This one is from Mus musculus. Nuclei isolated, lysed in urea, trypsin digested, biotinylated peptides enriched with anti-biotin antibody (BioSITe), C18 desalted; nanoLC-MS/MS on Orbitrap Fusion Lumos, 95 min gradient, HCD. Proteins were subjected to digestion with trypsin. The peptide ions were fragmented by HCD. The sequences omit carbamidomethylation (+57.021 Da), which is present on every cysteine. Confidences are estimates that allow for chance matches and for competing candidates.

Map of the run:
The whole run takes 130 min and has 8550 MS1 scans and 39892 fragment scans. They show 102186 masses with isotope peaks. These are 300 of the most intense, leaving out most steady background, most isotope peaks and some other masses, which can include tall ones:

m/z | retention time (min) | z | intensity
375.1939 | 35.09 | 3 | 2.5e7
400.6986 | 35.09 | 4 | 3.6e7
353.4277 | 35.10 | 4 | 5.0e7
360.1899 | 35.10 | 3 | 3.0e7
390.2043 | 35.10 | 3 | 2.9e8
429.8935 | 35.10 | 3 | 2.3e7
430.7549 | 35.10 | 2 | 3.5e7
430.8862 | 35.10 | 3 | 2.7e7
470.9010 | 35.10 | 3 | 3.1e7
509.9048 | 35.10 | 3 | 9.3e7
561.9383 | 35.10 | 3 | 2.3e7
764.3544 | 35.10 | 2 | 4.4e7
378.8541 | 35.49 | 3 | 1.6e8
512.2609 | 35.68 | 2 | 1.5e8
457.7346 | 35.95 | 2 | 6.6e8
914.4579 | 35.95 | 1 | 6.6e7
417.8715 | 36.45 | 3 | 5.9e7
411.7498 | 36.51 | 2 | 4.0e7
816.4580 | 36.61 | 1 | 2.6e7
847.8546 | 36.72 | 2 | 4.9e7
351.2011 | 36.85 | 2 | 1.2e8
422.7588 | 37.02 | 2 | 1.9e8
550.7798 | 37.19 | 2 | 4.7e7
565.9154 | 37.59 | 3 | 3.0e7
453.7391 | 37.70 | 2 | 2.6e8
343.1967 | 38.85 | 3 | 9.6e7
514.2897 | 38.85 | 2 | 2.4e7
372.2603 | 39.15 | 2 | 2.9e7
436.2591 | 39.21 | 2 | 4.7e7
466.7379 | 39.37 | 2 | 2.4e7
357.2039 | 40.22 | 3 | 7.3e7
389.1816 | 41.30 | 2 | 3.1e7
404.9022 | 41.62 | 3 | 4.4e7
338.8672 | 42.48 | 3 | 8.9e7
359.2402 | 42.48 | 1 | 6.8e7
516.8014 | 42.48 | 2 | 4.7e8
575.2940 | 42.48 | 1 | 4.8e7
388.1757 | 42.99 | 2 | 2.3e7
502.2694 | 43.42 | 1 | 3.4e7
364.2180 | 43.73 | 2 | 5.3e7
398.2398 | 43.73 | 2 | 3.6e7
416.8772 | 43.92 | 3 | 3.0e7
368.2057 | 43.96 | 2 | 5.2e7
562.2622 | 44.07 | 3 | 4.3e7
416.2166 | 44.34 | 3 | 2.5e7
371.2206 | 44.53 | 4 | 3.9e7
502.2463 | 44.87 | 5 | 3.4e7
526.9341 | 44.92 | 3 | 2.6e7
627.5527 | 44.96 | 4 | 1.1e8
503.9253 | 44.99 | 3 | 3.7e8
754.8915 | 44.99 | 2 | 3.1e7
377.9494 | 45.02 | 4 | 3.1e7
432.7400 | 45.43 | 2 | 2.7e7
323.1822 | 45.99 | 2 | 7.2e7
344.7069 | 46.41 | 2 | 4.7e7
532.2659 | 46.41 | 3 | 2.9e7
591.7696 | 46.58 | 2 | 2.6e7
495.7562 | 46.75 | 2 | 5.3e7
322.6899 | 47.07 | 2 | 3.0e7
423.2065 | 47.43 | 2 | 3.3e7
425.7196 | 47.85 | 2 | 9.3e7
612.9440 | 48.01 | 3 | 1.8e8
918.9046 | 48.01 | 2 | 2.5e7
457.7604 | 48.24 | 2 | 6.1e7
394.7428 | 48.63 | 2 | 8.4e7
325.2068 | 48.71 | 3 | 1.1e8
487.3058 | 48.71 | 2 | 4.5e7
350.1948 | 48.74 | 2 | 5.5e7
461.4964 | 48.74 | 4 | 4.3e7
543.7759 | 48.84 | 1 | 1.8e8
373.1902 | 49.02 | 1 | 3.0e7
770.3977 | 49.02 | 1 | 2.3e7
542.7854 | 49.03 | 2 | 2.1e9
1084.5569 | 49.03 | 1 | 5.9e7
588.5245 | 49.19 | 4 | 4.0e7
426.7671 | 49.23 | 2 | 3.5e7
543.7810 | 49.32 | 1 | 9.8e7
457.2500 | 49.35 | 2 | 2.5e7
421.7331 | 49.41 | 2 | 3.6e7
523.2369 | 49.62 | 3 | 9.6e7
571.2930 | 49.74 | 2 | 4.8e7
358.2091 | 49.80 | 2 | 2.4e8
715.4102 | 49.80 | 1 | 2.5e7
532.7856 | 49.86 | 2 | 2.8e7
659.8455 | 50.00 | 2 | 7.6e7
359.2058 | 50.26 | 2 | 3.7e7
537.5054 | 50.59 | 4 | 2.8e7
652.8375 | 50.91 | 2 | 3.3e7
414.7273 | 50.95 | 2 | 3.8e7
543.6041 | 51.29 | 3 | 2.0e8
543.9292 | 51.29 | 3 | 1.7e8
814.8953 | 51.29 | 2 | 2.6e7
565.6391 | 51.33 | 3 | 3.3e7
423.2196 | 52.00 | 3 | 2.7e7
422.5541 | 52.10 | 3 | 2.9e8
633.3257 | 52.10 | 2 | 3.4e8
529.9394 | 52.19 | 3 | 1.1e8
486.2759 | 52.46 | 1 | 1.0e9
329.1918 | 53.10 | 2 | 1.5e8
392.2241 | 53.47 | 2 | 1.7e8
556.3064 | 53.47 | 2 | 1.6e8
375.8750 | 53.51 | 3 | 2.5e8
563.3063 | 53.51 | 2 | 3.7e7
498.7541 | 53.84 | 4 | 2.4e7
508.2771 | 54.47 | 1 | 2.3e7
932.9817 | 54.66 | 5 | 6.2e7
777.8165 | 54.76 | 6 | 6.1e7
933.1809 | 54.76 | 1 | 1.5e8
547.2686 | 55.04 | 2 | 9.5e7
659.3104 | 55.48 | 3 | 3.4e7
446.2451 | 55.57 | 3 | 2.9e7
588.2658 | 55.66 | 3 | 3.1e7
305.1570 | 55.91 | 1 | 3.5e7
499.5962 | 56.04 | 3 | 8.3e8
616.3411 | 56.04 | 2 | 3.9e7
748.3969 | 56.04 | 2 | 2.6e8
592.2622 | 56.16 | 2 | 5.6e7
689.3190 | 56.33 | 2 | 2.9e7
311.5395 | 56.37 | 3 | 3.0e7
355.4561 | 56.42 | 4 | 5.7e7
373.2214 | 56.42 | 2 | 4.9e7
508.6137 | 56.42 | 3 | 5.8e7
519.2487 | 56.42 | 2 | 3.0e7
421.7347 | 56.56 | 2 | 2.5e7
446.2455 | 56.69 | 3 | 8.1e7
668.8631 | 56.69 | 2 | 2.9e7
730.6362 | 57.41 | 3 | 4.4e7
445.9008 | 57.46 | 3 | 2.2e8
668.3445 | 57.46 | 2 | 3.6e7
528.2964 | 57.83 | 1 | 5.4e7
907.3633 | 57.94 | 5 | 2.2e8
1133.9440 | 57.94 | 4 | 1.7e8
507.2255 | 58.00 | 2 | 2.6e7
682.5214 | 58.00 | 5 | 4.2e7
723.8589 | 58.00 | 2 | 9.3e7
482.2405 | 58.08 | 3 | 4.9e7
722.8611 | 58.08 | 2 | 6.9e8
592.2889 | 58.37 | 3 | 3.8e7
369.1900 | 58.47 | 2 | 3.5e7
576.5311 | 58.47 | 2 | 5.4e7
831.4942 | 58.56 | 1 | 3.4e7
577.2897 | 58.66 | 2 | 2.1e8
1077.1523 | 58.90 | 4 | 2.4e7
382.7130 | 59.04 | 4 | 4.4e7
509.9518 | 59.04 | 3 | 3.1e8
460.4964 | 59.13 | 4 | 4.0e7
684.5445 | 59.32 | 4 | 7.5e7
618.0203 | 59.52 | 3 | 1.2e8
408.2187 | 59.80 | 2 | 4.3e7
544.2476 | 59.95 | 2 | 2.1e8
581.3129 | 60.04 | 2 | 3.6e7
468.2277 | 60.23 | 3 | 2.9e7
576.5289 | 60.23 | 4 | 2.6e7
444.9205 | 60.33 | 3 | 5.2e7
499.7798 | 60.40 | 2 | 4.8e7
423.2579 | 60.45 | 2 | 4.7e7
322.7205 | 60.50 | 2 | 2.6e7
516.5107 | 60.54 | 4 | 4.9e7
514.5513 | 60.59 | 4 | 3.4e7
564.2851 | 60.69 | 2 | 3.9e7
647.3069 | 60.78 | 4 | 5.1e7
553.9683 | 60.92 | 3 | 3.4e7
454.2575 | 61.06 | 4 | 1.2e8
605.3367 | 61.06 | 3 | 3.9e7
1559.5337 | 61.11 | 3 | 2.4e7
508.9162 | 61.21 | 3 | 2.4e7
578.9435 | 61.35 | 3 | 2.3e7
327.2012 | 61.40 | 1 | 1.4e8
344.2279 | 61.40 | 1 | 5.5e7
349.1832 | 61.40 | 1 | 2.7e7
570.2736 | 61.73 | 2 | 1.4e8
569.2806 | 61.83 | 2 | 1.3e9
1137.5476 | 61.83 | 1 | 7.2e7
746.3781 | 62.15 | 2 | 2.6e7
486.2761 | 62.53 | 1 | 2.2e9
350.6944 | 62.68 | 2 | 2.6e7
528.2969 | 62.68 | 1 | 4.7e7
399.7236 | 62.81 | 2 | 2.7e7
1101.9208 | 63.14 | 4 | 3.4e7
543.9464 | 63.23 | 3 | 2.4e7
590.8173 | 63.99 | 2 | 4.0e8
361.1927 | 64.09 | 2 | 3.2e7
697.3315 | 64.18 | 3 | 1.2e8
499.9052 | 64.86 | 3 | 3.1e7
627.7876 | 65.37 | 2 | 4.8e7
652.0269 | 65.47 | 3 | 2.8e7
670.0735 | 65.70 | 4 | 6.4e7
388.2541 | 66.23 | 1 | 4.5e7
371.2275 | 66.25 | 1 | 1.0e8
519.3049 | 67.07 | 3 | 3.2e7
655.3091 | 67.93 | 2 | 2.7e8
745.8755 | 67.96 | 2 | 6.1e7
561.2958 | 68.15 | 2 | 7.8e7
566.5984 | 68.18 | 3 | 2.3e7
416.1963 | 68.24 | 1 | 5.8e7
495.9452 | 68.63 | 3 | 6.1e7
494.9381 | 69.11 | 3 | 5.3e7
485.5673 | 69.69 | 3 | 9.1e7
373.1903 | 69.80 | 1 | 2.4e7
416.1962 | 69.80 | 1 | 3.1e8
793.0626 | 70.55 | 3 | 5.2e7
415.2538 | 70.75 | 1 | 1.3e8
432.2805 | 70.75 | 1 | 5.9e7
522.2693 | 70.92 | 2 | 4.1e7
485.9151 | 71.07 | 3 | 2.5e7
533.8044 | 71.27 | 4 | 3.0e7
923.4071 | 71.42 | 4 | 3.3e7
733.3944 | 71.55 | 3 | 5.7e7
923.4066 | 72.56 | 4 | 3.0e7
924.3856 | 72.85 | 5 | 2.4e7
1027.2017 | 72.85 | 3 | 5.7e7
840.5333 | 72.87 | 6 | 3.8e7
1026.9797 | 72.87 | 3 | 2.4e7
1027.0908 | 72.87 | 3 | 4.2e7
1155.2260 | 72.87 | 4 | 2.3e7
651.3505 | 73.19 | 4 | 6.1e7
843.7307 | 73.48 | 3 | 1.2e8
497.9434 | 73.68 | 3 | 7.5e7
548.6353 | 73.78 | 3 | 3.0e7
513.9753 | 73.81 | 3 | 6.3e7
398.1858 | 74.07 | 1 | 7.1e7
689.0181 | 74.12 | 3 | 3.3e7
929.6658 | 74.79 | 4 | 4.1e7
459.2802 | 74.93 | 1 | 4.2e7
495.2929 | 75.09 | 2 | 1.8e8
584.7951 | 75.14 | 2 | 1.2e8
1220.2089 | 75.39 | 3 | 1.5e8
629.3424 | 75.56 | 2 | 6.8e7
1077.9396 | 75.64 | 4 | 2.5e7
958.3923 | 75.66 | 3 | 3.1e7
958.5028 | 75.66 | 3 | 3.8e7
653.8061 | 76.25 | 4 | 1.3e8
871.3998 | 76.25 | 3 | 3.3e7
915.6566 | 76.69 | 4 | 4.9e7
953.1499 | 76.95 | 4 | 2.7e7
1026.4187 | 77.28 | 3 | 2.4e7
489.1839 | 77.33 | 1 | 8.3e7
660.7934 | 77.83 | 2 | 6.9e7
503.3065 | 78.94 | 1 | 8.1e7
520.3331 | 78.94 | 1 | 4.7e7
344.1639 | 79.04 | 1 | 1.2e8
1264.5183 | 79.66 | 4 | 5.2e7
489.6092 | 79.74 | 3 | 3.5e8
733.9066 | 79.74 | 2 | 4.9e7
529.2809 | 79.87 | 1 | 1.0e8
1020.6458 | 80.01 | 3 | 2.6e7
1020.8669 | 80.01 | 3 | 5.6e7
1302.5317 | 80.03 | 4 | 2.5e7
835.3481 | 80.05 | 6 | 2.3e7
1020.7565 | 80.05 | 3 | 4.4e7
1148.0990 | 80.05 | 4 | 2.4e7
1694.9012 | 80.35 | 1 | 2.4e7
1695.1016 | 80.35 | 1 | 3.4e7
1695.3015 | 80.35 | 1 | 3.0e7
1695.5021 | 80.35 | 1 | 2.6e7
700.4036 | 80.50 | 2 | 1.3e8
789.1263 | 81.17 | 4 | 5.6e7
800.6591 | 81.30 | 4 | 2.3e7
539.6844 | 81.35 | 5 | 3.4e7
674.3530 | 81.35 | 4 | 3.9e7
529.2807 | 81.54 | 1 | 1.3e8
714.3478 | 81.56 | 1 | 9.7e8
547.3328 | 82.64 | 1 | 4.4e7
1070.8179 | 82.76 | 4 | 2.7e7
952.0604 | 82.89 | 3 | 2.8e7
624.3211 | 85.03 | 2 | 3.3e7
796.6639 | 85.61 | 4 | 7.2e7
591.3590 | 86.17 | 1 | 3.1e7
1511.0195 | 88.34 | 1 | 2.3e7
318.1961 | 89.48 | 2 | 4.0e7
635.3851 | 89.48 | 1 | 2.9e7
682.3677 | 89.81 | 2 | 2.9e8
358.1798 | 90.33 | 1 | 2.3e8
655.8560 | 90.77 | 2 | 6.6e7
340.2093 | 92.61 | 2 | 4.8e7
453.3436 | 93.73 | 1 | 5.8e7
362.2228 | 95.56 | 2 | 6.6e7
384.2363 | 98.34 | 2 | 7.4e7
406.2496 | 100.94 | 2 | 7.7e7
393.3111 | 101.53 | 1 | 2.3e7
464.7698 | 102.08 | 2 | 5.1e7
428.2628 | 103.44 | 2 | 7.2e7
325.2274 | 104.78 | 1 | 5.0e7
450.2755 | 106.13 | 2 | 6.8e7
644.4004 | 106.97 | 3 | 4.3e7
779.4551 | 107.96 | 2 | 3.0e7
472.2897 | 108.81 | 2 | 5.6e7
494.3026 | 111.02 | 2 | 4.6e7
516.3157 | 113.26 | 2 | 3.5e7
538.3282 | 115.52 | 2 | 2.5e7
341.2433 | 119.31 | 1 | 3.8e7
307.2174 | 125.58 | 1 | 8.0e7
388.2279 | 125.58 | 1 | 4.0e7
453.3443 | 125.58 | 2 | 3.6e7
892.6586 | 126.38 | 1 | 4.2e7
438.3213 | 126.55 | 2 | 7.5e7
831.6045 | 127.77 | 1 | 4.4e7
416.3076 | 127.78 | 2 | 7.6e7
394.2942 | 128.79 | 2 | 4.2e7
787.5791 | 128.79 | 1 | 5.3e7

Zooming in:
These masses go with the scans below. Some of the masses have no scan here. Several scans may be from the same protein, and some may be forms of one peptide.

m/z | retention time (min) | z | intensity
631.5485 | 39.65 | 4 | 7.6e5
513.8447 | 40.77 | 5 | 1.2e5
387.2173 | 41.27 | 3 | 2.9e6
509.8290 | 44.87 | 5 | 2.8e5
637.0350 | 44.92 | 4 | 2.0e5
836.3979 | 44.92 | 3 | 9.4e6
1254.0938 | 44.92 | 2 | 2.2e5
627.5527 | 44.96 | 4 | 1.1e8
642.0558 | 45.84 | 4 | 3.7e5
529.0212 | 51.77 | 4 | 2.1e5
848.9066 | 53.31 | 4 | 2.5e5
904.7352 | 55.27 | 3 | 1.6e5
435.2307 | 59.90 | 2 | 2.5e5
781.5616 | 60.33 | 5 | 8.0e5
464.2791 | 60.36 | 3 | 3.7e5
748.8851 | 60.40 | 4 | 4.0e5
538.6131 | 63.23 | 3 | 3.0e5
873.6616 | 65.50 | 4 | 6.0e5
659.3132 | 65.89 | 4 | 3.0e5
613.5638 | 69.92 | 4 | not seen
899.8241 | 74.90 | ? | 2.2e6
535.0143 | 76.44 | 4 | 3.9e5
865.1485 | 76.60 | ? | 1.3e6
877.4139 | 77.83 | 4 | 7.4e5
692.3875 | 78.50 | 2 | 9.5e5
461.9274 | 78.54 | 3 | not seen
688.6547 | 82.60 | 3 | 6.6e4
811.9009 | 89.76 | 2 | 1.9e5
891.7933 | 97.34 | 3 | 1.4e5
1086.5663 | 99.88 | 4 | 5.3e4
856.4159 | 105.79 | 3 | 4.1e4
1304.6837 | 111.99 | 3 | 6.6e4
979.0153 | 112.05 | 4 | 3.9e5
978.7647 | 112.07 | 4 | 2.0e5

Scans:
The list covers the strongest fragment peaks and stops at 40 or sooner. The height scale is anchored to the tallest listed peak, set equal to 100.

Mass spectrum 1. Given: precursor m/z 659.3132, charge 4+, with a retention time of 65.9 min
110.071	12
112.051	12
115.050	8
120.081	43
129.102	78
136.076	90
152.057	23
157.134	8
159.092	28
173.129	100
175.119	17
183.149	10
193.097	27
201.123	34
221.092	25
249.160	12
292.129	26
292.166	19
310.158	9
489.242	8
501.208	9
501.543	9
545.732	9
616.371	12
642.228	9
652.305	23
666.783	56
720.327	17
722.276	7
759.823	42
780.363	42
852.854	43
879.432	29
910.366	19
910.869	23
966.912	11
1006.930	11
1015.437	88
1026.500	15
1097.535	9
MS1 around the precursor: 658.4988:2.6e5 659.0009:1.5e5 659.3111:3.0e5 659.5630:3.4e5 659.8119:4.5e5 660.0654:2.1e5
Interpretation: SLIYKPLDGEWGANPRDEECER
Confidence: 0.90
Protein: PH-interacting protein (Phip, Q8VDD9)
Ion assignments:
136.076 → Y immonium
159.092 → W immonium
173.129 → a(2)
175.119 → y(1)
201.123 → b(2)
292.166 → int YK
545.732 → y(8)++
666.783 → y(11)++
722.276 → y(5)
759.823 → y(12)++
852.854 → y(14)++
910.366 → y(15)++
910.869 → y(15)++ iso1
966.912 → y(16)++
1006.930 → y(17)-NH3++
1015.437 → y(17)++

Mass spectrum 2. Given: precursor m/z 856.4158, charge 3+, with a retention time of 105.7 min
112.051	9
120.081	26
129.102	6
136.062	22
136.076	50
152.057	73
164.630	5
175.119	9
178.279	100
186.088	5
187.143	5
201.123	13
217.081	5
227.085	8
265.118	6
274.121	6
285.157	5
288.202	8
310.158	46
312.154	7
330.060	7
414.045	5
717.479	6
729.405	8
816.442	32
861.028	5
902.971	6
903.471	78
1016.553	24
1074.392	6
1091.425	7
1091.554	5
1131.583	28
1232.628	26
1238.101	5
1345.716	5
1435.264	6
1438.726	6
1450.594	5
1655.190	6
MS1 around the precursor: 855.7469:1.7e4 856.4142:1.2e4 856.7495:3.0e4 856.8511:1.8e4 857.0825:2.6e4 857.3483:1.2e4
Interpretation: YTLNADNDDSLLTDISSSK(bio)LR
Confidence: 0.90
Protein: N-acetyltransferase ESCO2 (Esco2, Q8CIB9)
Ion assignments:
136.076 → Y immonium
175.119 → y(1)
186.088 → int NA
201.123 → int SL
217.081 → int TD
265.118 → b(2)
288.202 → y(2)
729.405 → y(4)
816.442 → y(5)
903.471 → y(6)
1016.553 → y(7)
1091.425 → b(10)-H2O
1131.583 → y(8)
1232.628 → y(9)
1345.716 → y(10)

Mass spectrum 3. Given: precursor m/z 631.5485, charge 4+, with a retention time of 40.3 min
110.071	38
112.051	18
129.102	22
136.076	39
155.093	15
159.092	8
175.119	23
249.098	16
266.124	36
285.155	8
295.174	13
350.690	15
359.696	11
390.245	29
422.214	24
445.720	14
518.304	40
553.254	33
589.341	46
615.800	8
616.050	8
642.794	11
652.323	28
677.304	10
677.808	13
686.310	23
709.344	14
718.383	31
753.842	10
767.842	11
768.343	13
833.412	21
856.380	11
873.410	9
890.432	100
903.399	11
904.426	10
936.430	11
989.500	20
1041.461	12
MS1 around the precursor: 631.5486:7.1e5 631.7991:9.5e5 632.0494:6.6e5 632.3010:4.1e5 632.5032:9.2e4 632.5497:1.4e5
Interpretation: HQGVMVGM(ox)GQKDSYVGDEAQSKR
Confidence: 0.99
Protein: Actin, cytoplasmic 2 (Actg1, P63260) (or a close relative)
Ion assignments:
110.071 → H immonium
136.076 → Y immonium
175.119 → y(1)
249.098 → b(2)-NH3
266.124 → b(2)
285.155 → int QGV
295.174 → y(5)++
350.690 → y(6)-H2O++
359.696 → y(6)++
390.245 → y(3)
422.214 → b(4)
445.720 → y(8)++
518.304 → y(4)
553.254 → b(5)
589.341 → y(5)
642.794 → b(12)++
652.323 → b(6)
677.304 → b(13)-H2O++
677.808 → y(12)++
686.310 → b(13)++
709.344 → b(7)
718.383 → y(6)
767.842 → b(14)++
768.343 → b(14)++ iso1
833.412 → y(7)
856.380 → b(8)
873.410 → y(8)-NH3
890.432 → y(8)
903.399 → b(17)++
904.426 → y(17)-CH4SO++
936.430 → y(17)++
989.500 → y(9)
1041.461 → b(10)

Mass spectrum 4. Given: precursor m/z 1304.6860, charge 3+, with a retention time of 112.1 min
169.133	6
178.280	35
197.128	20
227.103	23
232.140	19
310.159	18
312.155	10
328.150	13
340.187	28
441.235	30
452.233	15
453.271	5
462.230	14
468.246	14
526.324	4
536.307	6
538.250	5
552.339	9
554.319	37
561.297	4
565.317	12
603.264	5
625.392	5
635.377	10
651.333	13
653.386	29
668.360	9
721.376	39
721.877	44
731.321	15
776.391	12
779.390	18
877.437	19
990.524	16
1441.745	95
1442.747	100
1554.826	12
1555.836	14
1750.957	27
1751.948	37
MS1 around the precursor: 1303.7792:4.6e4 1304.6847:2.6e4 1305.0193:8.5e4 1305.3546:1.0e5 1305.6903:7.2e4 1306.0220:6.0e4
Interpretation: TPELIVPVDPELQPSTSTEQPVIPK(bio)LTSQVTEGR
Confidence: 0.40
Protein: Mediator of DNA damage checkpoint protein 1 (Mdc1, Q5PSV9), if the peptide is right
Ion assignments:
169.133 → int VP-CO
197.128 → int VP
227.103 → int PE
232.140 → y(2)
312.155 → int PVD
328.150 → b(3)
340.187 → int PEL
441.235 → b(4)
452.233 → int PK(bio)
453.271 → int PELI
462.230 → y(4)
468.246 → int PELQ
526.324 → a(5)
536.307 → b(5)-H2O
538.250 → int PVDPE
552.339 → int PELIV
554.319 → b(5)
561.297 → y(5)
565.317 → int IPK(bio)
603.264 → int PSTSTE
625.392 → a(6)
635.377 → b(6)-H2O
651.333 → int PVDPEL
653.386 → b(6)
721.376 → y(11)++
721.877 → y(11)++ iso1
776.391 → y(7)
877.437 → y(8)
990.524 → y(9)
1441.745 → y(11)
1442.747 → y(11) iso1
1554.826 → y(12)
1555.836 → y(12) iso1
1750.957 → y(14)
1751.948 → y(14) iso1

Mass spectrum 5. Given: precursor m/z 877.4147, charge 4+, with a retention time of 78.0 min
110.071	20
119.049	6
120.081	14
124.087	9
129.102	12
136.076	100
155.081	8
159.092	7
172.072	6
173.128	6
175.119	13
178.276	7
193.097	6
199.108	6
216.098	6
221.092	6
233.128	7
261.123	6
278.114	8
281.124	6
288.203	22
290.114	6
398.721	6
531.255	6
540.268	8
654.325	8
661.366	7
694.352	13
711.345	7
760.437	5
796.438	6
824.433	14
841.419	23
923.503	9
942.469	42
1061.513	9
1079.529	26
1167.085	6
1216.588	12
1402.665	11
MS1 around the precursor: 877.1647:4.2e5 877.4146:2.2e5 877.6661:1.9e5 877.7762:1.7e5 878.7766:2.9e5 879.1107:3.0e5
Interpretation: PIEHGIVTNWDDMEK(bio)IWHHTFYNELR
Confidence: 0.40
Protein: Actin, cytoplasmic 2 (Actg1, P63260) (or a close relative), if the peptide is right
Ion assignments:
110.071 → H immonium
120.081 → F immonium
136.076 → Y immonium
159.092 → W immonium
175.119 → y(1)
216.098 → int TN
278.114 → int YN
288.203 → y(2)
540.268 → y(8)++
694.352 → y(5)
841.419 → y(6)
942.469 → y(7)
1061.513 → y(8)-H2O
1079.529 → y(8)
1216.588 → y(9)
1402.665 → y(10)

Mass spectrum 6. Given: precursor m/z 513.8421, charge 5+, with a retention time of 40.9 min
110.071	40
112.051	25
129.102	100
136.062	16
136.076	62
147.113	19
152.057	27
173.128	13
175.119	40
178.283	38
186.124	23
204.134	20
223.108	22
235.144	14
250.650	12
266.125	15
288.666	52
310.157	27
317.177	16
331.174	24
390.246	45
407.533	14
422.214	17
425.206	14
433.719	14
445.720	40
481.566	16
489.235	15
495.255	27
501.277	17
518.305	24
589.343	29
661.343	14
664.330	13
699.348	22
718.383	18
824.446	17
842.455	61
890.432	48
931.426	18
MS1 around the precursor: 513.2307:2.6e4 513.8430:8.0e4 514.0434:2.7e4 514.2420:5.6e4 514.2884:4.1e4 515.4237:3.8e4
Interpretation: (ac)-HQGVM(ox)VGMGQKDSYVGDEAQSKR
Confidence: 0.35
Could also be: (ac)-HQGVMVGM(ox)GQKDSYVGDEAQSKR, probability 0.30; HQGVM(ox)VGMGQK(ac)DSYVGDEAQSKR, probability 0.20
Protein: Actin, cytoplasmic 2 (Actg1, P63260) (or a close relative)
Ion assignments, taking the likeliest candidate:
110.071 → H immonium
136.076 → Y immonium
175.119 → y(1)
250.650 → y(4)-H2O++
390.246 → y(3)
445.720 → y(8)++
495.255 → y(9)++
501.277 → y(4)-NH3
518.305 → y(4)
589.343 → y(5)
718.383 → y(6)
890.432 → y(8)

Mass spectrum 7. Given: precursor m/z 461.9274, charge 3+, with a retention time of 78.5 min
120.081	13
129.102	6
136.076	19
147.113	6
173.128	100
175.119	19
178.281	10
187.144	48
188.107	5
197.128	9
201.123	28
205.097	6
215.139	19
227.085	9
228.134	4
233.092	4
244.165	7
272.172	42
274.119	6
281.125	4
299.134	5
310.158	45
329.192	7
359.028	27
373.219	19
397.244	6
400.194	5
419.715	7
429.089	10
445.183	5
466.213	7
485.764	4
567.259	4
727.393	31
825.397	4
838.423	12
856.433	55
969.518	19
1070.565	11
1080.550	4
Interpretation: SLLTIEK(bio)TPR
Confidence: 0.90
Protein: Mediator of DNA damage checkpoint protein 1 (Mdc1, Q5PSV9)
Ion assignments:
173.128 → a(2)
175.119 → y(1)
187.144 → int LT-CO
197.128 → int LT-H2O
201.123 → b(2)
215.139 → int LT
272.172 → y(2)
373.219 → y(3)
397.244 → b(4)-H2O
419.715 → y(5)-H2O++
727.393 → y(4)
838.423 → y(5)-H2O
856.433 → y(5)
969.518 → y(6)
1070.565 → y(7)

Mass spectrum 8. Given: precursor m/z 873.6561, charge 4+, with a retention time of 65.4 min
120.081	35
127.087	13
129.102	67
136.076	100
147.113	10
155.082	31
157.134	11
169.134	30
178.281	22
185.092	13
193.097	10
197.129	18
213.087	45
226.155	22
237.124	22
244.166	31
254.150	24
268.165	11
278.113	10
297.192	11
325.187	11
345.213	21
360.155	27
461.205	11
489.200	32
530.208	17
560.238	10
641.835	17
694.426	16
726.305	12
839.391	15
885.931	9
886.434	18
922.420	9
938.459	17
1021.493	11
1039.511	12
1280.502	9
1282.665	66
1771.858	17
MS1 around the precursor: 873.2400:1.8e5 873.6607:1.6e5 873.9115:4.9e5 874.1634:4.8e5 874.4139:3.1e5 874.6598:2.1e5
Interpretation: TYKPSTEDCESVGPVAPDFEPSTSTDHLVTPK
Confidence: 0.60
Protein: Mediator of DNA damage checkpoint protein 1 (Mdc1, Q5PSV9), if the peptide is right
Ion assignments:
120.081 → F immonium
127.087 → int GP-CO
129.102 → y(1)-H2O
136.076 → Y immonium
147.113 → y(1)
155.082 → int GP
169.134 → int PV-CO
185.092 → int PS
197.129 → int PV
213.087 → int PD
226.155 → y(2)-H2O
237.124 → a(2)
244.166 → y(2)
254.150 → int VGP
268.165 → int PVA
325.187 → int GPVA
345.213 → y(3)
360.155 → int PDF
461.205 → int FEPS
489.200 → int PDFE
530.208 → int PSTED
641.835 → y(12)++
694.426 → y(6)
885.931 → y(16)++
886.434 → y(16)++ iso1
922.420 → b(8)
1039.511 → y(20)-NH3++
1280.502 → b(11)-H2O
1282.665 → y(12)

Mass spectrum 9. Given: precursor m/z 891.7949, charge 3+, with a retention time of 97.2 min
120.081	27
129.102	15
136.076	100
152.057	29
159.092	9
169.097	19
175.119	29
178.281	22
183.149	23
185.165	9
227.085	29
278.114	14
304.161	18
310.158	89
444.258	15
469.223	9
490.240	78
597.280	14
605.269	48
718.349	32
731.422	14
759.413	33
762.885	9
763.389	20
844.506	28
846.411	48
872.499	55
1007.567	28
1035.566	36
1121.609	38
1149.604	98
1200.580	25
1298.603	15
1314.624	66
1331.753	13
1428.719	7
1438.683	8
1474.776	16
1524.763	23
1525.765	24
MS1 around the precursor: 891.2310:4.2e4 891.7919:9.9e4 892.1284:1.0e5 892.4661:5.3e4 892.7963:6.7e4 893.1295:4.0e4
Interpretation: SVTRPAFLYNPLNK(bio)QIDWER
Confidence: 0.90
Protein: UPF0690 protein C1orf52 homolog (Q9CWU4)
Ion assignments:
120.081 → F immonium
136.076 → Y immonium
159.092 → W immonium
169.097 → b(2)-H2O
175.119 → y(1)
278.114 → int YN
304.161 → y(2)
444.258 → b(4)
469.223 → int NK(bio)
490.240 → y(3)
597.280 → int NK(bio)Q
605.269 → y(4)
718.349 → y(5)
731.422 → a(7)
759.413 → b(7)
762.885 → y(10)++
844.506 → a(8)
846.411 → y(6)
872.499 → b(8)
1007.567 → a(9)
1035.566 → b(9)
1121.609 → a(10)
1149.604 → b(10)
1200.580 → y(7)
1314.624 → y(8)
1524.763 → y(10)
1525.765 → y(10) iso1

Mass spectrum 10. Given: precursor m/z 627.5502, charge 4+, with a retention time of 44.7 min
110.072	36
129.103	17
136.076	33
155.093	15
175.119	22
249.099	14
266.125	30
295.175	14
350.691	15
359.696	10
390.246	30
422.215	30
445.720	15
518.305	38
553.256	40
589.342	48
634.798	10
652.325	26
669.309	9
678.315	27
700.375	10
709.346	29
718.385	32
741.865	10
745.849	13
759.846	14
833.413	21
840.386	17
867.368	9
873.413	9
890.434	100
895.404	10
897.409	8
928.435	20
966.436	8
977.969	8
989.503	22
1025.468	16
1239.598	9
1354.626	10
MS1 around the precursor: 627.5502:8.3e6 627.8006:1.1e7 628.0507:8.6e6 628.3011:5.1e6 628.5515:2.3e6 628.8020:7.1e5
Relative to scan 3, the neutral mass is about 15.99 Da lighter. The peaks in common include that scan's y(5), y(5)++, y(6), y(6)++, y(7), y(8), y(8)++ and y(9). Shifted by that mass, divided by the ion's charge: scan 3's b(8) to 840.386, b(10) to 1025.468, b(12)++ to 634.798, b(13)++ to 678.315, b(14)++ to 759.846.
Interpretation: HQGVMVGMGQKDSYVGDEAQSKR
Confidence: 0.99
Protein: Actin, cytoplasmic 2 (Actg1, P63260) (or a close relative)
Ion assignments:
110.072 → H immonium
136.076 → Y immonium
175.119 → y(1)
249.099 → b(2)-NH3
266.125 → b(2)
295.175 → y(5)++
350.691 → y(6)-H2O++
359.696 → y(6)++
390.246 → y(3)
422.215 → b(4)
445.720 → y(8)++
518.305 → y(4)
553.256 → b(5)
589.342 → y(5)
634.798 → b(12)++
652.325 → b(6)
669.309 → b(13)-H2O++
678.315 → b(13)++
700.375 → y(6)-H2O
709.346 → b(7)
718.385 → y(6)
741.865 → y(13)++
759.846 → b(14)++
833.413 → y(7)
840.386 → b(8)
873.413 → y(8)-NH3
890.434 → y(8)
895.404 → b(17)++
897.409 → b(9)
928.435 → y(17)++
977.969 → y(18)++
989.503 → y(9)
1025.468 → b(10)
1239.598 → y(11)
1354.626 → y(12)

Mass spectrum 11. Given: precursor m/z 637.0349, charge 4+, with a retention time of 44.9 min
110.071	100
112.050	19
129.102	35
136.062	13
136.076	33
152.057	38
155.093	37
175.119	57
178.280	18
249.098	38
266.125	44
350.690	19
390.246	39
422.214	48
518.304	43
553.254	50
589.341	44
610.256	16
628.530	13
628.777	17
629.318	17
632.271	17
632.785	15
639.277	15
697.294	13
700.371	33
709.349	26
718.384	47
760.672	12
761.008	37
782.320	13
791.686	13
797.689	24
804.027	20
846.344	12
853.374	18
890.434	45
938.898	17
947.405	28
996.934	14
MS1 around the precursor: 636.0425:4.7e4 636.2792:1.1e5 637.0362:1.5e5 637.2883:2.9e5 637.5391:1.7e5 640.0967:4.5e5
Compared with scan 10, this peptide measures about 37.94 Da heavier. The peaks in common include scan 10's b(5), b(7), y(1), y(3), y(4), y(5), y(6) and y(8). Moved by the same mass, divided by the ion's charge: scan 10's y(17)++ to 947.405, y(18)++ to 996.934.
Interpretation: HQGVMVGMGQKDSYVGDEAQSKR plus a calcium ion in place of two protons (+37.947 Da), site not determined
Confidence: 0.90
Protein: Actin, cytoplasmic 2 (Actg1, P63260) (or a close relative)
Ion assignments:
110.071 → H immonium
136.076 → Y immonium
175.119 → y(1)
249.098 → b(2)-NH3
266.125 → b(2)
350.690 → y(6)-H2O++
390.246 → y(3)
422.214 → b(4)
518.304 → y(4)
553.254 → b(5)
589.341 → y(5)
632.785 → prec-NH3++++
700.371 → y(6)-H2O
709.349 → b(7)
718.384 → y(6)
760.672 → y(21)+++
853.374 → y(15)++
890.434 → y(8)
938.898 → y(17)-NH3++
947.405 → y(17)++
996.934 → y(18)++

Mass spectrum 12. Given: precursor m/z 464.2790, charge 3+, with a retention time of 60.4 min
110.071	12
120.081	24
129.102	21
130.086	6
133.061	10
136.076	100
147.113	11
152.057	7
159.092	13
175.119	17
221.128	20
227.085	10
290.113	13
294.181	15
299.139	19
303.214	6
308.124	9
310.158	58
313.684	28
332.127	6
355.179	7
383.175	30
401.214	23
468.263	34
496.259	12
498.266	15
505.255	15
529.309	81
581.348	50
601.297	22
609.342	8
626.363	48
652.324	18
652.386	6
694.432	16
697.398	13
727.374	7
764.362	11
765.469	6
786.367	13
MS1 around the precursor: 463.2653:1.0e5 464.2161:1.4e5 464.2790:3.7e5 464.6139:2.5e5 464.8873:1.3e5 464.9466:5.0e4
Interpretation: IK(bio)IIAPPERK
Confidence: 0.75
Protein: Actin, cytoplasmic 2 (Actg1, P63260) (or a close relative), if the peptide is right
Ion assignments:
129.102 → y(1)-H2O
130.086 → y(1)-NH3
147.113 → y(1)
303.214 → y(2)
313.684 → y(5)++
468.263 → b(2)
529.309 → y(4)
581.348 → b(3)
626.363 → y(5)
652.386 → int K(bio)IIA
694.432 → b(4)
697.398 → y(6)
765.469 → b(5)

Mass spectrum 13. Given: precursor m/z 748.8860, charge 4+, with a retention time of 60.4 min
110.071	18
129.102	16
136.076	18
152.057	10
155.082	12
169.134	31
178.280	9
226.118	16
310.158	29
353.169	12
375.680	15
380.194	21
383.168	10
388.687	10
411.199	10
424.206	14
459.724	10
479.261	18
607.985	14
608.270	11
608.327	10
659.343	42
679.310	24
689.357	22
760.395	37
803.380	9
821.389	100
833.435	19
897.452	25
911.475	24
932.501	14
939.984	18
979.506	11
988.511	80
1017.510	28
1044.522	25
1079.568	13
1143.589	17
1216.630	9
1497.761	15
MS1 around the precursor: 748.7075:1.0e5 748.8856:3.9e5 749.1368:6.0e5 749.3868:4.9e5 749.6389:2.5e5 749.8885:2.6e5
Interpretation: TSHGPQAAAPVPGPQVK(bio)VFHAGTQQQK
Confidence: 0.90
Protein: Ubinuclein-1 (Ubn1, Q4G0F8)
Ion assignments:
110.071 → H immonium
129.102 → y(1)-H2O
155.082 → int GP
226.118 → int PQ
375.680 → b(8)++
380.194 → int PGPQ
383.168 → b(4)
411.199 → b(9)++
459.724 → b(10)++
479.261 → int PGPQV
607.985 → y(14)+++
659.343 → y(16)+++
679.310 → b(7)
689.357 → y(6)
760.395 → y(7)
803.380 → b(9)-H2O
821.389 → b(9)
833.435 → int PGPQVK(bio)
897.452 → y(8)
911.475 → y(14)++
939.984 → y(15)++
979.506 → y(16)-H2O++
988.511 → y(16)++
1017.510 → b(11)
1044.522 → y(9)
1143.589 → y(10)
1497.761 → y(11)

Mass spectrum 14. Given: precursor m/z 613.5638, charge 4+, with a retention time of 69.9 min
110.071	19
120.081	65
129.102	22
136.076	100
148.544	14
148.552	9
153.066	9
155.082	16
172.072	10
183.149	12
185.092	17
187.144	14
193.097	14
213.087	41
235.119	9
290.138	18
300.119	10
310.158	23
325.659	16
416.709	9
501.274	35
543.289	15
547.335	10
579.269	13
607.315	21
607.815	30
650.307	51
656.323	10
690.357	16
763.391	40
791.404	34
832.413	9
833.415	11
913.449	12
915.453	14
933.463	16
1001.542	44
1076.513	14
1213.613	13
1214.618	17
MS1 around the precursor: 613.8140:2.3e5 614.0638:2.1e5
Interpretation: HSK(bio)ALSTLSSPDPLTFSHATK
Confidence: 0.40
Protein: PH-interacting protein (Phip, Q8VDD9), if the peptide is right
Ion assignments:
110.071 → H immonium
120.081 → F immonium
129.102 → y(1)-H2O
185.092 → int SP
213.087 → int PD
290.138 → b(3)++
300.119 → int SPD
325.659 → b(4)++
416.709 → b(6)-H2O++
501.274 → y(9)++
543.289 → y(5)
579.269 → b(3)
607.315 → y(11)++
607.815 → y(11)++ iso1
650.307 → b(4)
690.357 → y(6)
763.391 → b(5)
791.404 → y(7)
832.413 → b(6)-H2O
933.463 → b(7)-H2O
1001.542 → y(9)
1213.613 → y(11)
1214.618 → y(11) iso1

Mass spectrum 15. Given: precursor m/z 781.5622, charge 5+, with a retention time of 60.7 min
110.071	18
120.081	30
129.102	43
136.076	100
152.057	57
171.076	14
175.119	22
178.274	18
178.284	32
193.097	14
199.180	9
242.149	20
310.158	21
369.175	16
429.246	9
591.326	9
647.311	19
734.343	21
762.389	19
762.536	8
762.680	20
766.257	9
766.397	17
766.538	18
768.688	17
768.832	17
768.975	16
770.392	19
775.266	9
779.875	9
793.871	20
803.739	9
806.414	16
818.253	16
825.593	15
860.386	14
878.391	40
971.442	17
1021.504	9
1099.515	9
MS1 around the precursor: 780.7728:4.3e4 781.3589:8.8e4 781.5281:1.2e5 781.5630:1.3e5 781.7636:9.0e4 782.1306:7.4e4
Interpretation: not identified

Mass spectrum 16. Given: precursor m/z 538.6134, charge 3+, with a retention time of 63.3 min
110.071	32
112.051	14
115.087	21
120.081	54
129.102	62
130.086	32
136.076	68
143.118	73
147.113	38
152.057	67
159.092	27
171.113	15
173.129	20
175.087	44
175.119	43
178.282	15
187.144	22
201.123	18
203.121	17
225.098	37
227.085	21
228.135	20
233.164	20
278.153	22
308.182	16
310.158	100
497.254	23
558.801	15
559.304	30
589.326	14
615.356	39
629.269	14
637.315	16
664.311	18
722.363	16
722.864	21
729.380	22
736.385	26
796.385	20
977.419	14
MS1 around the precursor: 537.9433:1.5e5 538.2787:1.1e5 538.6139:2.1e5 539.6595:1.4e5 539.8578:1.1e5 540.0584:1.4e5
Interpretation: GIGLWSRDPGAEEVK
Confidence: 0.90
Protein: Mediator of DNA damage checkpoint protein 1 (Mdc1, Q5PSV9)
Ion assignments:
129.102 → y(1)-H2O
130.086 → y(1)-NH3
143.118 → a(2)
147.113 → y(1)
159.092 → W immonium
171.113 → b(2)
228.135 → b(3)
637.315 → y(11)++
722.363 → y(13)++
722.864 → y(13)++ iso1
729.380 → y(7)

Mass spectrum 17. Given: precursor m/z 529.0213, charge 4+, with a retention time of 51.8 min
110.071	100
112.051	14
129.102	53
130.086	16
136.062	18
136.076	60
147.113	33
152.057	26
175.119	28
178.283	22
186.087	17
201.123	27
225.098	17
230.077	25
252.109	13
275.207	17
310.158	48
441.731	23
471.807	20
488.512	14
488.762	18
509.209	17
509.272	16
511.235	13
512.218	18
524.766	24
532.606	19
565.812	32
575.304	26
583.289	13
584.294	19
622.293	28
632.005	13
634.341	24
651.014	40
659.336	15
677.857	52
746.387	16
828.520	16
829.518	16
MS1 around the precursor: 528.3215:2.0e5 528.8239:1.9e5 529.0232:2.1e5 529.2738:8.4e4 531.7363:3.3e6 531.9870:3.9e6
Interpretation: HNQELHSHLSEEIDRLR
Confidence: 0.99
Protein: TRIO and F-actin-binding protein (Triobp, Q99KW3)
Ion assignments:
110.071 → H immonium
175.119 → y(1)
252.109 → b(2)
509.209 → b(4)
509.272 → y(8)++
524.766 → prec-NH3++++
565.812 → y(9)++
622.293 → b(5)
634.341 → y(10)++
659.336 → y(16)+++
677.857 → y(11)++
746.387 → y(12)++

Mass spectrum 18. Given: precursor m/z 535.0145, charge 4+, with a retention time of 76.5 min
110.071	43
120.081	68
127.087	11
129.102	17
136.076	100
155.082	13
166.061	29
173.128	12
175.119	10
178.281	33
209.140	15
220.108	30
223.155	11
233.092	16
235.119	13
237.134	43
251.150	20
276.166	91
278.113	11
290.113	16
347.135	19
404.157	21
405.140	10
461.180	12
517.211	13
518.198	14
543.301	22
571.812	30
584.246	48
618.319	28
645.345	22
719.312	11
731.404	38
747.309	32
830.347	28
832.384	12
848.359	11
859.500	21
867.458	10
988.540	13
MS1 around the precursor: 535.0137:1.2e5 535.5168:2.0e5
Interpretation: HLW(diox)DYTFGPEKLNIDTR
Confidence: 0.90
Protein: Actin-related protein 2 (Actr2, P61161)
Ion assignments:
110.071 → H immonium
120.081 → F immonium
127.087 → int GP-CO
136.076 → Y immonium
155.082 → int GP
175.119 → y(1)
223.155 → a(2)
251.150 → b(2)
276.166 → y(2)
543.301 → y(9)++
571.812 → y(10)++
584.246 → b(4)
618.319 → y(5)
645.345 → y(11)++
719.312 → a(5)
731.404 → y(6)
747.309 → b(5)
830.347 → b(6)-H2O
848.359 → b(6)
859.500 → y(7)
988.540 → y(8)

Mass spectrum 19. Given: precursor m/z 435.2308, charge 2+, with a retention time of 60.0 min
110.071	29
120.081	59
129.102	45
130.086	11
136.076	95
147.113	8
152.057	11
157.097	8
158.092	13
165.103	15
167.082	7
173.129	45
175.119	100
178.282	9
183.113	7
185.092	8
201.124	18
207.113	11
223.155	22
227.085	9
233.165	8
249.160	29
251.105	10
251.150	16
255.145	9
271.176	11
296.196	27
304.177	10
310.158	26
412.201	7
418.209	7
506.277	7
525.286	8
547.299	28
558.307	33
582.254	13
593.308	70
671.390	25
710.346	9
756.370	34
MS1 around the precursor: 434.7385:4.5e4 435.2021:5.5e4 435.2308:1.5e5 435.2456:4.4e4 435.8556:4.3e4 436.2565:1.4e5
Interpretation: IYSMSLR
Confidence: 0.99
Protein: PH-interacting protein (Phip, Q8VDD9)
Ion assignments:
136.076 → Y immonium
158.092 → y(1)-NH3
173.129 → int SL-CO
175.119 → y(1)
183.113 → int SL-H2O
201.124 → int SL
249.160 → a(2)
251.105 → int YS
271.176 → y(2)-NH3
506.277 → y(4)
582.254 → b(5)
593.308 → y(5)
756.370 → y(6)

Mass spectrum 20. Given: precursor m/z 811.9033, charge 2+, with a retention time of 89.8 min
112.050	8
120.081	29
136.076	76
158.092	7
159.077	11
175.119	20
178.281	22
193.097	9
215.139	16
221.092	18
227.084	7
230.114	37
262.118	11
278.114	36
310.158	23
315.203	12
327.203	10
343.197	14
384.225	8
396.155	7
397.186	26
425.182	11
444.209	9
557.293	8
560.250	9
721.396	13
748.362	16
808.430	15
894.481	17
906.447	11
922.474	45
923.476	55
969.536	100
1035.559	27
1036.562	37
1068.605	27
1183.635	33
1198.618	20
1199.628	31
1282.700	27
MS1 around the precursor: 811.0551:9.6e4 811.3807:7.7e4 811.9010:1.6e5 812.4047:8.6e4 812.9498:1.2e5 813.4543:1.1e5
Interpretation: YGGFYINSGTLQFR
Confidence: 0.99
Protein: Ubinuclein-1 (Ubn1, Q4G0F8)
Ion assignments:
120.081 → F immonium
136.076 → Y immonium
158.092 → y(1)-NH3
175.119 → y(1)
193.097 → a(2)
221.092 → b(2)
262.118 → int GGF
278.114 → b(3)
343.197 → int TLQ
397.186 → a(4)
425.182 → b(4)
721.396 → y(6)
808.430 → y(7)
922.474 → y(8)
1035.559 → y(9)
1198.618 → y(10)

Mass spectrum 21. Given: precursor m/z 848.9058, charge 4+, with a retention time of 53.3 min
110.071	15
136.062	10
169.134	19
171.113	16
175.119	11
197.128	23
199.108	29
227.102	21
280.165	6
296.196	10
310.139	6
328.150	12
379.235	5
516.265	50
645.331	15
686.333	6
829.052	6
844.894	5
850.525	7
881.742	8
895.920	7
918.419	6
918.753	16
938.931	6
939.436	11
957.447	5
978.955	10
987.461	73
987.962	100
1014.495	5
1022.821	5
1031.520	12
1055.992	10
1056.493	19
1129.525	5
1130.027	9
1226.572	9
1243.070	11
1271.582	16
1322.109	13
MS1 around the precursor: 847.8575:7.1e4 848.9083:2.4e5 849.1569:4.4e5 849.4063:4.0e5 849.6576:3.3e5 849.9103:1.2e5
Interpretation: TPEPVVQTGPEFHPSTSTEQPDTREPSSQAR
Confidence: 0.90
Protein: Mediator of DNA damage checkpoint protein 1 (Mdc1, Q5PSV9)
Ion assignments:
110.071 → H immonium
169.134 → int PV-CO
171.113 → a(2)
175.119 → y(1)
197.128 → int PV
199.108 → b(2)
227.102 → int PE
296.196 → int PVV
310.139 → b(3)-H2O
328.150 → b(3)
516.265 → y(9)++
645.331 → y(6)
686.333 → y(12)++
844.894 → y(15)++
938.931 → y(17)++
939.436 → y(17)++ iso1
978.955 → y(18)-NH3++
987.461 → y(18)++
987.962 → y(18)++ iso1
1014.495 → y(9)-NH3
1031.520 → y(9)
1055.992 → y(19)++
1056.493 → y(19)++ iso1
1129.525 → y(20)++
1130.027 → y(20)++ iso1
1226.572 → y(11)-NH3

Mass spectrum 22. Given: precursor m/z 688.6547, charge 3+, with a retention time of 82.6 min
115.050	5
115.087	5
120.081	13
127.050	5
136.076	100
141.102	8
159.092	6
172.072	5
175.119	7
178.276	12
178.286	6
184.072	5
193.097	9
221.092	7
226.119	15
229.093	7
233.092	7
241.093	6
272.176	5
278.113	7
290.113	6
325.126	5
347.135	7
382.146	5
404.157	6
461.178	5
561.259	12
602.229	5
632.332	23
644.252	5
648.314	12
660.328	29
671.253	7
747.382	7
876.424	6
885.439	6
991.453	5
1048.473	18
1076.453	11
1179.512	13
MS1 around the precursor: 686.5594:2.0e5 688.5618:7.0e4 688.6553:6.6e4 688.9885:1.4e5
Interpretation: RCPFVPQMGDEVYYFR
Confidence: 0.99
Protein: PH-interacting protein (Phip, Q8VDD9)
Ion assignments:
120.081 → F immonium
136.076 → Y immonium
175.119 → y(1)
226.119 → int PQ
561.259 → b(4)
632.332 → a(5)
648.314 → y(4)
660.328 → b(5)
747.382 → y(5)
876.424 → y(6)
885.439 → b(7)
991.453 → y(7)
1048.473 → y(8)
1179.512 → y(9)

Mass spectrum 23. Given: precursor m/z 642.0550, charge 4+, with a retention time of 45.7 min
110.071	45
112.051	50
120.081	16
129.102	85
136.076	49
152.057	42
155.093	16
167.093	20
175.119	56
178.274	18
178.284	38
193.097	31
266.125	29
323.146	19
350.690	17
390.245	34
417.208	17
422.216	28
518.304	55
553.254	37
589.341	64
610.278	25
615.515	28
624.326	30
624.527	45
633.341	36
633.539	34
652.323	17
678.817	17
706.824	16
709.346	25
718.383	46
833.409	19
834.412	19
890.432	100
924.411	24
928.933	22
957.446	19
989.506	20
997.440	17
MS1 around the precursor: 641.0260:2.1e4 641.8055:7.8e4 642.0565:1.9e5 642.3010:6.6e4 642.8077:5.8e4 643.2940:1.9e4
Interpretation: (ac)-HQGVM(ox)VGMGQKDSYVGDEAQSKR
Confidence: 0.35
Could also be: (ac)-HQGVMVGM(ox)GQKDSYVGDEAQSKR, probability 0.35; HQGVM(ox)VGMGQK(ac)DSYVGDEAQSKR, probability 0.20
Protein: Actin, cytoplasmic 2 (Actg1, P63260) (or a close relative)
Ion assignments, taking the likeliest candidate:
110.071 → H immonium
136.076 → Y immonium
175.119 → y(1)
350.690 → y(6)-H2O++
390.245 → y(3)
417.208 → y(7)++
518.304 → y(4)
589.341 → y(5)
718.383 → y(6)
833.409 → y(7)
834.412 → y(7) iso1
890.432 → y(8)
924.411 → b(17)++
989.506 → y(9)

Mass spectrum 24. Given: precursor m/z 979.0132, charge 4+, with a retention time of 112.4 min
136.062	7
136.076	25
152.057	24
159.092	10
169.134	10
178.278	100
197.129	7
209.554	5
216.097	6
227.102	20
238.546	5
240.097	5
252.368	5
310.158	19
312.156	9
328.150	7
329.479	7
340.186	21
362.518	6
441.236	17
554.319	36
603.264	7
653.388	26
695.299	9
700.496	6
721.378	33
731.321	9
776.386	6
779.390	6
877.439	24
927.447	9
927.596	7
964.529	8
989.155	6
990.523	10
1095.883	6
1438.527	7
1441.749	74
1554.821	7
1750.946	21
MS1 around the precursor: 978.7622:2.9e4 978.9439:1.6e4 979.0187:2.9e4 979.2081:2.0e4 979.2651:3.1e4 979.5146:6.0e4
Interpretation: TPELIVPVDPELQPSTSTEQPVIPK(bio)LTSQVTEGR via the M+1 peak
Confidence: 0.35
Protein: Mediator of DNA damage checkpoint protein 1 (Mdc1, Q5PSV9), if the peptide is right
Ion assignments:
169.134 → int VP-CO
197.129 → int VP
216.097 → int SQ
227.102 → int PE
312.156 → int PVD
328.150 → b(3)
340.186 → int PEL
441.236 → b(4)
554.319 → b(5)
603.264 → int PSTSTE
653.388 → b(6)
721.378 → y(11)++
776.386 → y(7)
877.439 → y(8)
964.529 → b(9)
990.523 → y(9)
1441.749 → y(11)
1554.821 → y(12)
1750.946 → y(14)

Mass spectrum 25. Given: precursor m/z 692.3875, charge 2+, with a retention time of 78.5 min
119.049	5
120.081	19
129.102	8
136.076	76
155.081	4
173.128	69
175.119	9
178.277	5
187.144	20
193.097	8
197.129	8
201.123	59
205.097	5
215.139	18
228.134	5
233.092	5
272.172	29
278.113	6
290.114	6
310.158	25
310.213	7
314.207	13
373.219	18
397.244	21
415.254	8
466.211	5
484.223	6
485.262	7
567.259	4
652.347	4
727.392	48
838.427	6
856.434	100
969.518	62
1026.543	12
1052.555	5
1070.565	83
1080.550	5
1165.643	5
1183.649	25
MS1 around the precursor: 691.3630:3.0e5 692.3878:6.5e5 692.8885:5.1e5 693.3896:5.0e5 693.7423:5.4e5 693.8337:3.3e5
Same neutral mass as scan 7, at another charge and at about the same time. Shared peaks include that scan's b(2), y(1), y(2), y(3), y(4), y(5), y(6) and y(7).
Interpretation: SLLTIEK(bio)TPR
Confidence: 0.90
Protein: Mediator of DNA damage checkpoint protein 1 (Mdc1, Q5PSV9)
Ion assignments:
173.128 → a(2)
175.119 → y(1)
187.144 → int LT-CO
197.129 → int LT-H2O
201.123 → b(2)
215.139 → int LT
272.172 → y(2)
314.207 → b(3)
373.219 → y(3)
397.244 → b(4)-H2O
415.254 → b(4)
466.211 → int EK(bio)-H2O
484.223 → int EK(bio)
485.262 → y(6)++
727.392 → y(4)
838.427 → y(5)-H2O
856.434 → y(5)
969.518 → y(6)
1052.555 → y(7)-H2O
1070.565 → y(7)
1165.643 → y(8)-H2O
1183.649 → y(8)

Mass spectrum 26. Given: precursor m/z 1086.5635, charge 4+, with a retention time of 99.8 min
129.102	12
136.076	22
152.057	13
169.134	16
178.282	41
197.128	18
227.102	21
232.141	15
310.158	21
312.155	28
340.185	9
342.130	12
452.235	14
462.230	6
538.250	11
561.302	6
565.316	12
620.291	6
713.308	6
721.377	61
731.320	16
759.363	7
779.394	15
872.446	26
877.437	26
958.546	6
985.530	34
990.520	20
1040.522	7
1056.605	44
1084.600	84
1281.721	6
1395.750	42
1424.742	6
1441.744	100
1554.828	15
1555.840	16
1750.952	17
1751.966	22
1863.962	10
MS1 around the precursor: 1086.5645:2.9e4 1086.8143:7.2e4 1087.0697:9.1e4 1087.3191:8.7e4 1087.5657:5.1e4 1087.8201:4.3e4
Interpretation: SSTRTPELIVPVDPELQPSTSTEQPVIPK(bio)LTSQVTEGR
Confidence: 0.40
Protein: Mediator of DNA damage checkpoint protein 1 (Mdc1, Q5PSV9), if the peptide is right
Ion assignments:
169.134 → int VP-CO
197.128 → int VP
227.102 → int PE
232.141 → y(2)
312.155 → int PVD
340.185 → int PEL
342.130 → int DPE
452.235 → int PK(bio)
462.230 → y(4)
538.250 → int PVDPE
561.302 → y(5)
565.316 → int IPK(bio)
721.377 → y(11)++
759.363 → b(7)
872.446 → b(8)
877.437 → y(8)
985.530 → b(9)
990.520 → y(9)
1056.605 → a(10)
1084.600 → b(10)
1395.750 → b(13)
1441.744 → y(11)
1554.828 → y(12)
1555.840 → y(12) iso1
1750.952 → y(14)
1751.966 → y(14) iso1

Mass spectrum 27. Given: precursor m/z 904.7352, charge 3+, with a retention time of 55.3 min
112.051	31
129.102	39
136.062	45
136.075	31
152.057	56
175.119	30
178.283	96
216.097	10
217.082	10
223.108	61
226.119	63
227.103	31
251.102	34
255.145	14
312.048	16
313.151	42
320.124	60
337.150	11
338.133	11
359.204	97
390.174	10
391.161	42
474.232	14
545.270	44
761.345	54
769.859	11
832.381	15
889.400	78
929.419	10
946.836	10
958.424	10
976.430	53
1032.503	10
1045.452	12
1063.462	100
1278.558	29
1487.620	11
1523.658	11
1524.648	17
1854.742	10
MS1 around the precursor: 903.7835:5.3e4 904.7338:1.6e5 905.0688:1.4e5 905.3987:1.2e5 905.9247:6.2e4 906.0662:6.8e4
Interpretation: SYSALSEPEPQSSASQSSGASEADSPR
Confidence: 0.99
Protein: Mediator of DNA damage checkpoint protein 1 (Mdc1, Q5PSV9)
Ion assignments:
136.075 → Y immonium
175.119 → y(1)
216.097 → int QS
217.082 → int SE
223.108 → a(2)
226.119 → int PQ
227.103 → int EP
251.102 → b(2)
255.145 → y(2)-NH3
313.151 → int PQS
320.124 → b(3)-H2O
338.133 → b(3)
359.204 → y(3)
391.161 → b(4)-H2O
474.232 → y(4)
545.270 → y(5)
761.345 → y(7)
832.381 → y(8)
889.400 → y(9)
958.424 → y(10)-H2O
976.430 → y(10)
1045.452 → y(11)-H2O
1063.462 → y(11)
1278.558 → y(13)
1523.658 → y(16)

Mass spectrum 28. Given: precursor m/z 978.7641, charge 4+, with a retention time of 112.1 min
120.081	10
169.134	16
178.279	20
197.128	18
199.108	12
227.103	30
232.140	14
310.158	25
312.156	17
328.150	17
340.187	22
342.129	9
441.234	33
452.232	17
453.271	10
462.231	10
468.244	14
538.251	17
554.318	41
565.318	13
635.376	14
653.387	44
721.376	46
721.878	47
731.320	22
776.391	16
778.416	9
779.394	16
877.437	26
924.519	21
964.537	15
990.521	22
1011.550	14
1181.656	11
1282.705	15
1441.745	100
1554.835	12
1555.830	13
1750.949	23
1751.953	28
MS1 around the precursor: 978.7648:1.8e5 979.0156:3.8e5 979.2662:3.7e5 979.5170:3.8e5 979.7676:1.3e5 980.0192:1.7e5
Interpretation: TPELIVPVDPELQPSTSTEQPVIPK(bio)LTSQVTEGR
Confidence: 0.40
Protein: Mediator of DNA damage checkpoint protein 1 (Mdc1, Q5PSV9), if the peptide is right
Ion assignments:
169.134 → int VP-CO
197.128 → int VP
199.108 → b(2)
227.103 → int PE
232.140 → y(2)
312.156 → int PVD
328.150 → b(3)
340.187 → int PEL
342.129 → int DPE
441.234 → b(4)
452.232 → int PK(bio)
453.271 → int PELI
462.231 → y(4)
468.244 → int PELQ
538.251 → int PVDPE
554.318 → b(5)
565.318 → int IPK(bio)
635.376 → b(6)-H2O
653.387 → b(6)
721.376 → y(11)++
721.878 → y(11)++ iso1
776.391 → y(7)
877.437 → y(8)
964.537 → b(9)
990.521 → y(9)
1441.745 → y(11)
1554.835 → y(12)
1555.830 → y(12) iso1
1750.949 → y(14)
1751.953 → y(14) iso1

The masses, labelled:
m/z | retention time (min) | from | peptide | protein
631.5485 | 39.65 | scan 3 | HQGVMVGM(ox)GQKDSYVGDEAQSKR | Actg1 (or a close relative)
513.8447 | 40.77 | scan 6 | (ac)-HQGVM(ox)VGMGQKDSYVGDEAQSKR (site uncertain) | Actg1 (or a close relative)
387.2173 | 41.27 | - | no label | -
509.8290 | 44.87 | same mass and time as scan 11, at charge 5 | HQGVMVGMGQKDSYVGDEAQSKR with a calcium ion in place of two protons (+37.947 Da); the site is not settled | Actg1 (or a close relative)
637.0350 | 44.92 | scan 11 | HQGVMVGMGQKDSYVGDEAQSKR plus a calcium ion in place of two protons (+37.947 Da), site not determined | Actg1 (or a close relative)
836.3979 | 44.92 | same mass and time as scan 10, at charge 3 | HQGVMVGMGQKDSYVGDEAQSKR | Actg1 (or a close relative)
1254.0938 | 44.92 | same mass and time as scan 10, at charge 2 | HQGVMVGMGQKDSYVGDEAQSKR | Actg1 (or a close relative)
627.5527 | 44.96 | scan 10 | HQGVMVGMGQKDSYVGDEAQSKR | Actg1 (or a close relative)
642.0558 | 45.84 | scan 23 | (ac)-HQGVM(ox)VGMGQKDSYVGDEAQSKR (site uncertain) | Actg1 (or a close relative)
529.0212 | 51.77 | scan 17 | HNQELHSHLSEEIDRLR | Triobp
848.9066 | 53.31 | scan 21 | TPEPVVQTGPEFHPSTSTEQPDTREPSSQAR | Mdc1
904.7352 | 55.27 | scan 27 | SYSALSEPEPQSSASQSSGASEADSPR | Mdc1
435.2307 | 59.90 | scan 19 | IYSMSLR | Phip
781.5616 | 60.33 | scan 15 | no label | -
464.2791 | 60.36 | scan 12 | IK(bio)IIAPPERK (uncertain) | Actg1 (or a close relative), if the peptide is right
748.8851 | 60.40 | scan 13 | TSHGPQAAAPVPGPQVK(bio)VFHAGTQQQK | Ubn1
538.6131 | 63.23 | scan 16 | GIGLWSRDPGAEEVK | Mdc1
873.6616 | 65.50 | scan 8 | TYKPSTEDCESVGPVAPDFEPSTSTDHLVTPK (uncertain) | Mdc1, if the peptide is right
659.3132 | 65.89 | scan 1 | SLIYKPLDGEWGANPRDEECER | Phip
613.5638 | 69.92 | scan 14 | HSK(bio)ALSTLSSPDPLTFSHATK (only a guess) | Phip, if the peptide is right
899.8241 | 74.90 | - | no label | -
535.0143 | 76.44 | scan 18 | HLW(diox)DYTFGPEKLNIDTR | Actr2
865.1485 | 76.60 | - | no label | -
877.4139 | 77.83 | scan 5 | PIEHGIVTNWDDMEK(bio)IWHHTFYNELR (only a guess) | Actg1 (or a close relative), if the peptide is right
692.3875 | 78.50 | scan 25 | SLLTIEK(bio)TPR | Mdc1
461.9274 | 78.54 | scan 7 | SLLTIEK(bio)TPR | Mdc1
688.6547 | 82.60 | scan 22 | RCPFVPQMGDEVYYFR | Phip
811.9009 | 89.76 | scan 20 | YGGFYINSGTLQFR | Ubn1
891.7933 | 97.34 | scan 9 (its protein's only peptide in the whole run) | SVTRPAFLYNPLNK(bio)QIDWER | UPF0690 protein C1orf52 homolog (Q9CWU4) (rests on one peptide)
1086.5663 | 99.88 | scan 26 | SSTRTPELIVPVDPELQPSTSTEQPVIPK(bio)LTSQVTEGR (only a guess) | Mdc1, if the peptide is right
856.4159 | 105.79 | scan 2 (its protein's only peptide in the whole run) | YTLNADNDDSLLTDISSSK(bio)LR | Esco2 (rests on one peptide)
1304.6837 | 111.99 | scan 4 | TPELIVPVDPELQPSTSTEQPVIPK(bio)LTSQVTEGR (only a guess) | Mdc1, if the peptide is right
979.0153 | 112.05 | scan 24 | TPELIVPVDPELQPSTSTEQPVIPK(bio)LTSQVTEGR via the M+1 peak (only a guess) | Mdc1, if the peptide is right
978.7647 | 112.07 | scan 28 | TPELIVPVDPELQPSTSTEQPVIPK(bio)LTSQVTEGR (only a guess) | Mdc1, if the peptide is right

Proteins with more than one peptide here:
- Scans 1, 19 and 22: 3 peptides of PH-interacting protein (Phip, Q8VDD9). These scans cover residues 953-968, 1146-1167 and 1403-1409 of its 1821 residues. Scan 14 may belong here too.
- Scans 7, 16, 21, 25 and 27: 4 peptides of Mediator of DNA damage checkpoint protein 1 (Mdc1, Q5PSV9). These scans cover residues 143-152, 410-424, 1252-1282 and 1419-1445 of its 1707 residues. Scans 4, 8, 24, 26 and 28 may belong here too.
- Scans 13 and 20: 2 peptides of Ubinuclein-1 (Ubn1, Q4G0F8). These scans cover residues 157-170 and 789-815 of its 1135 residues.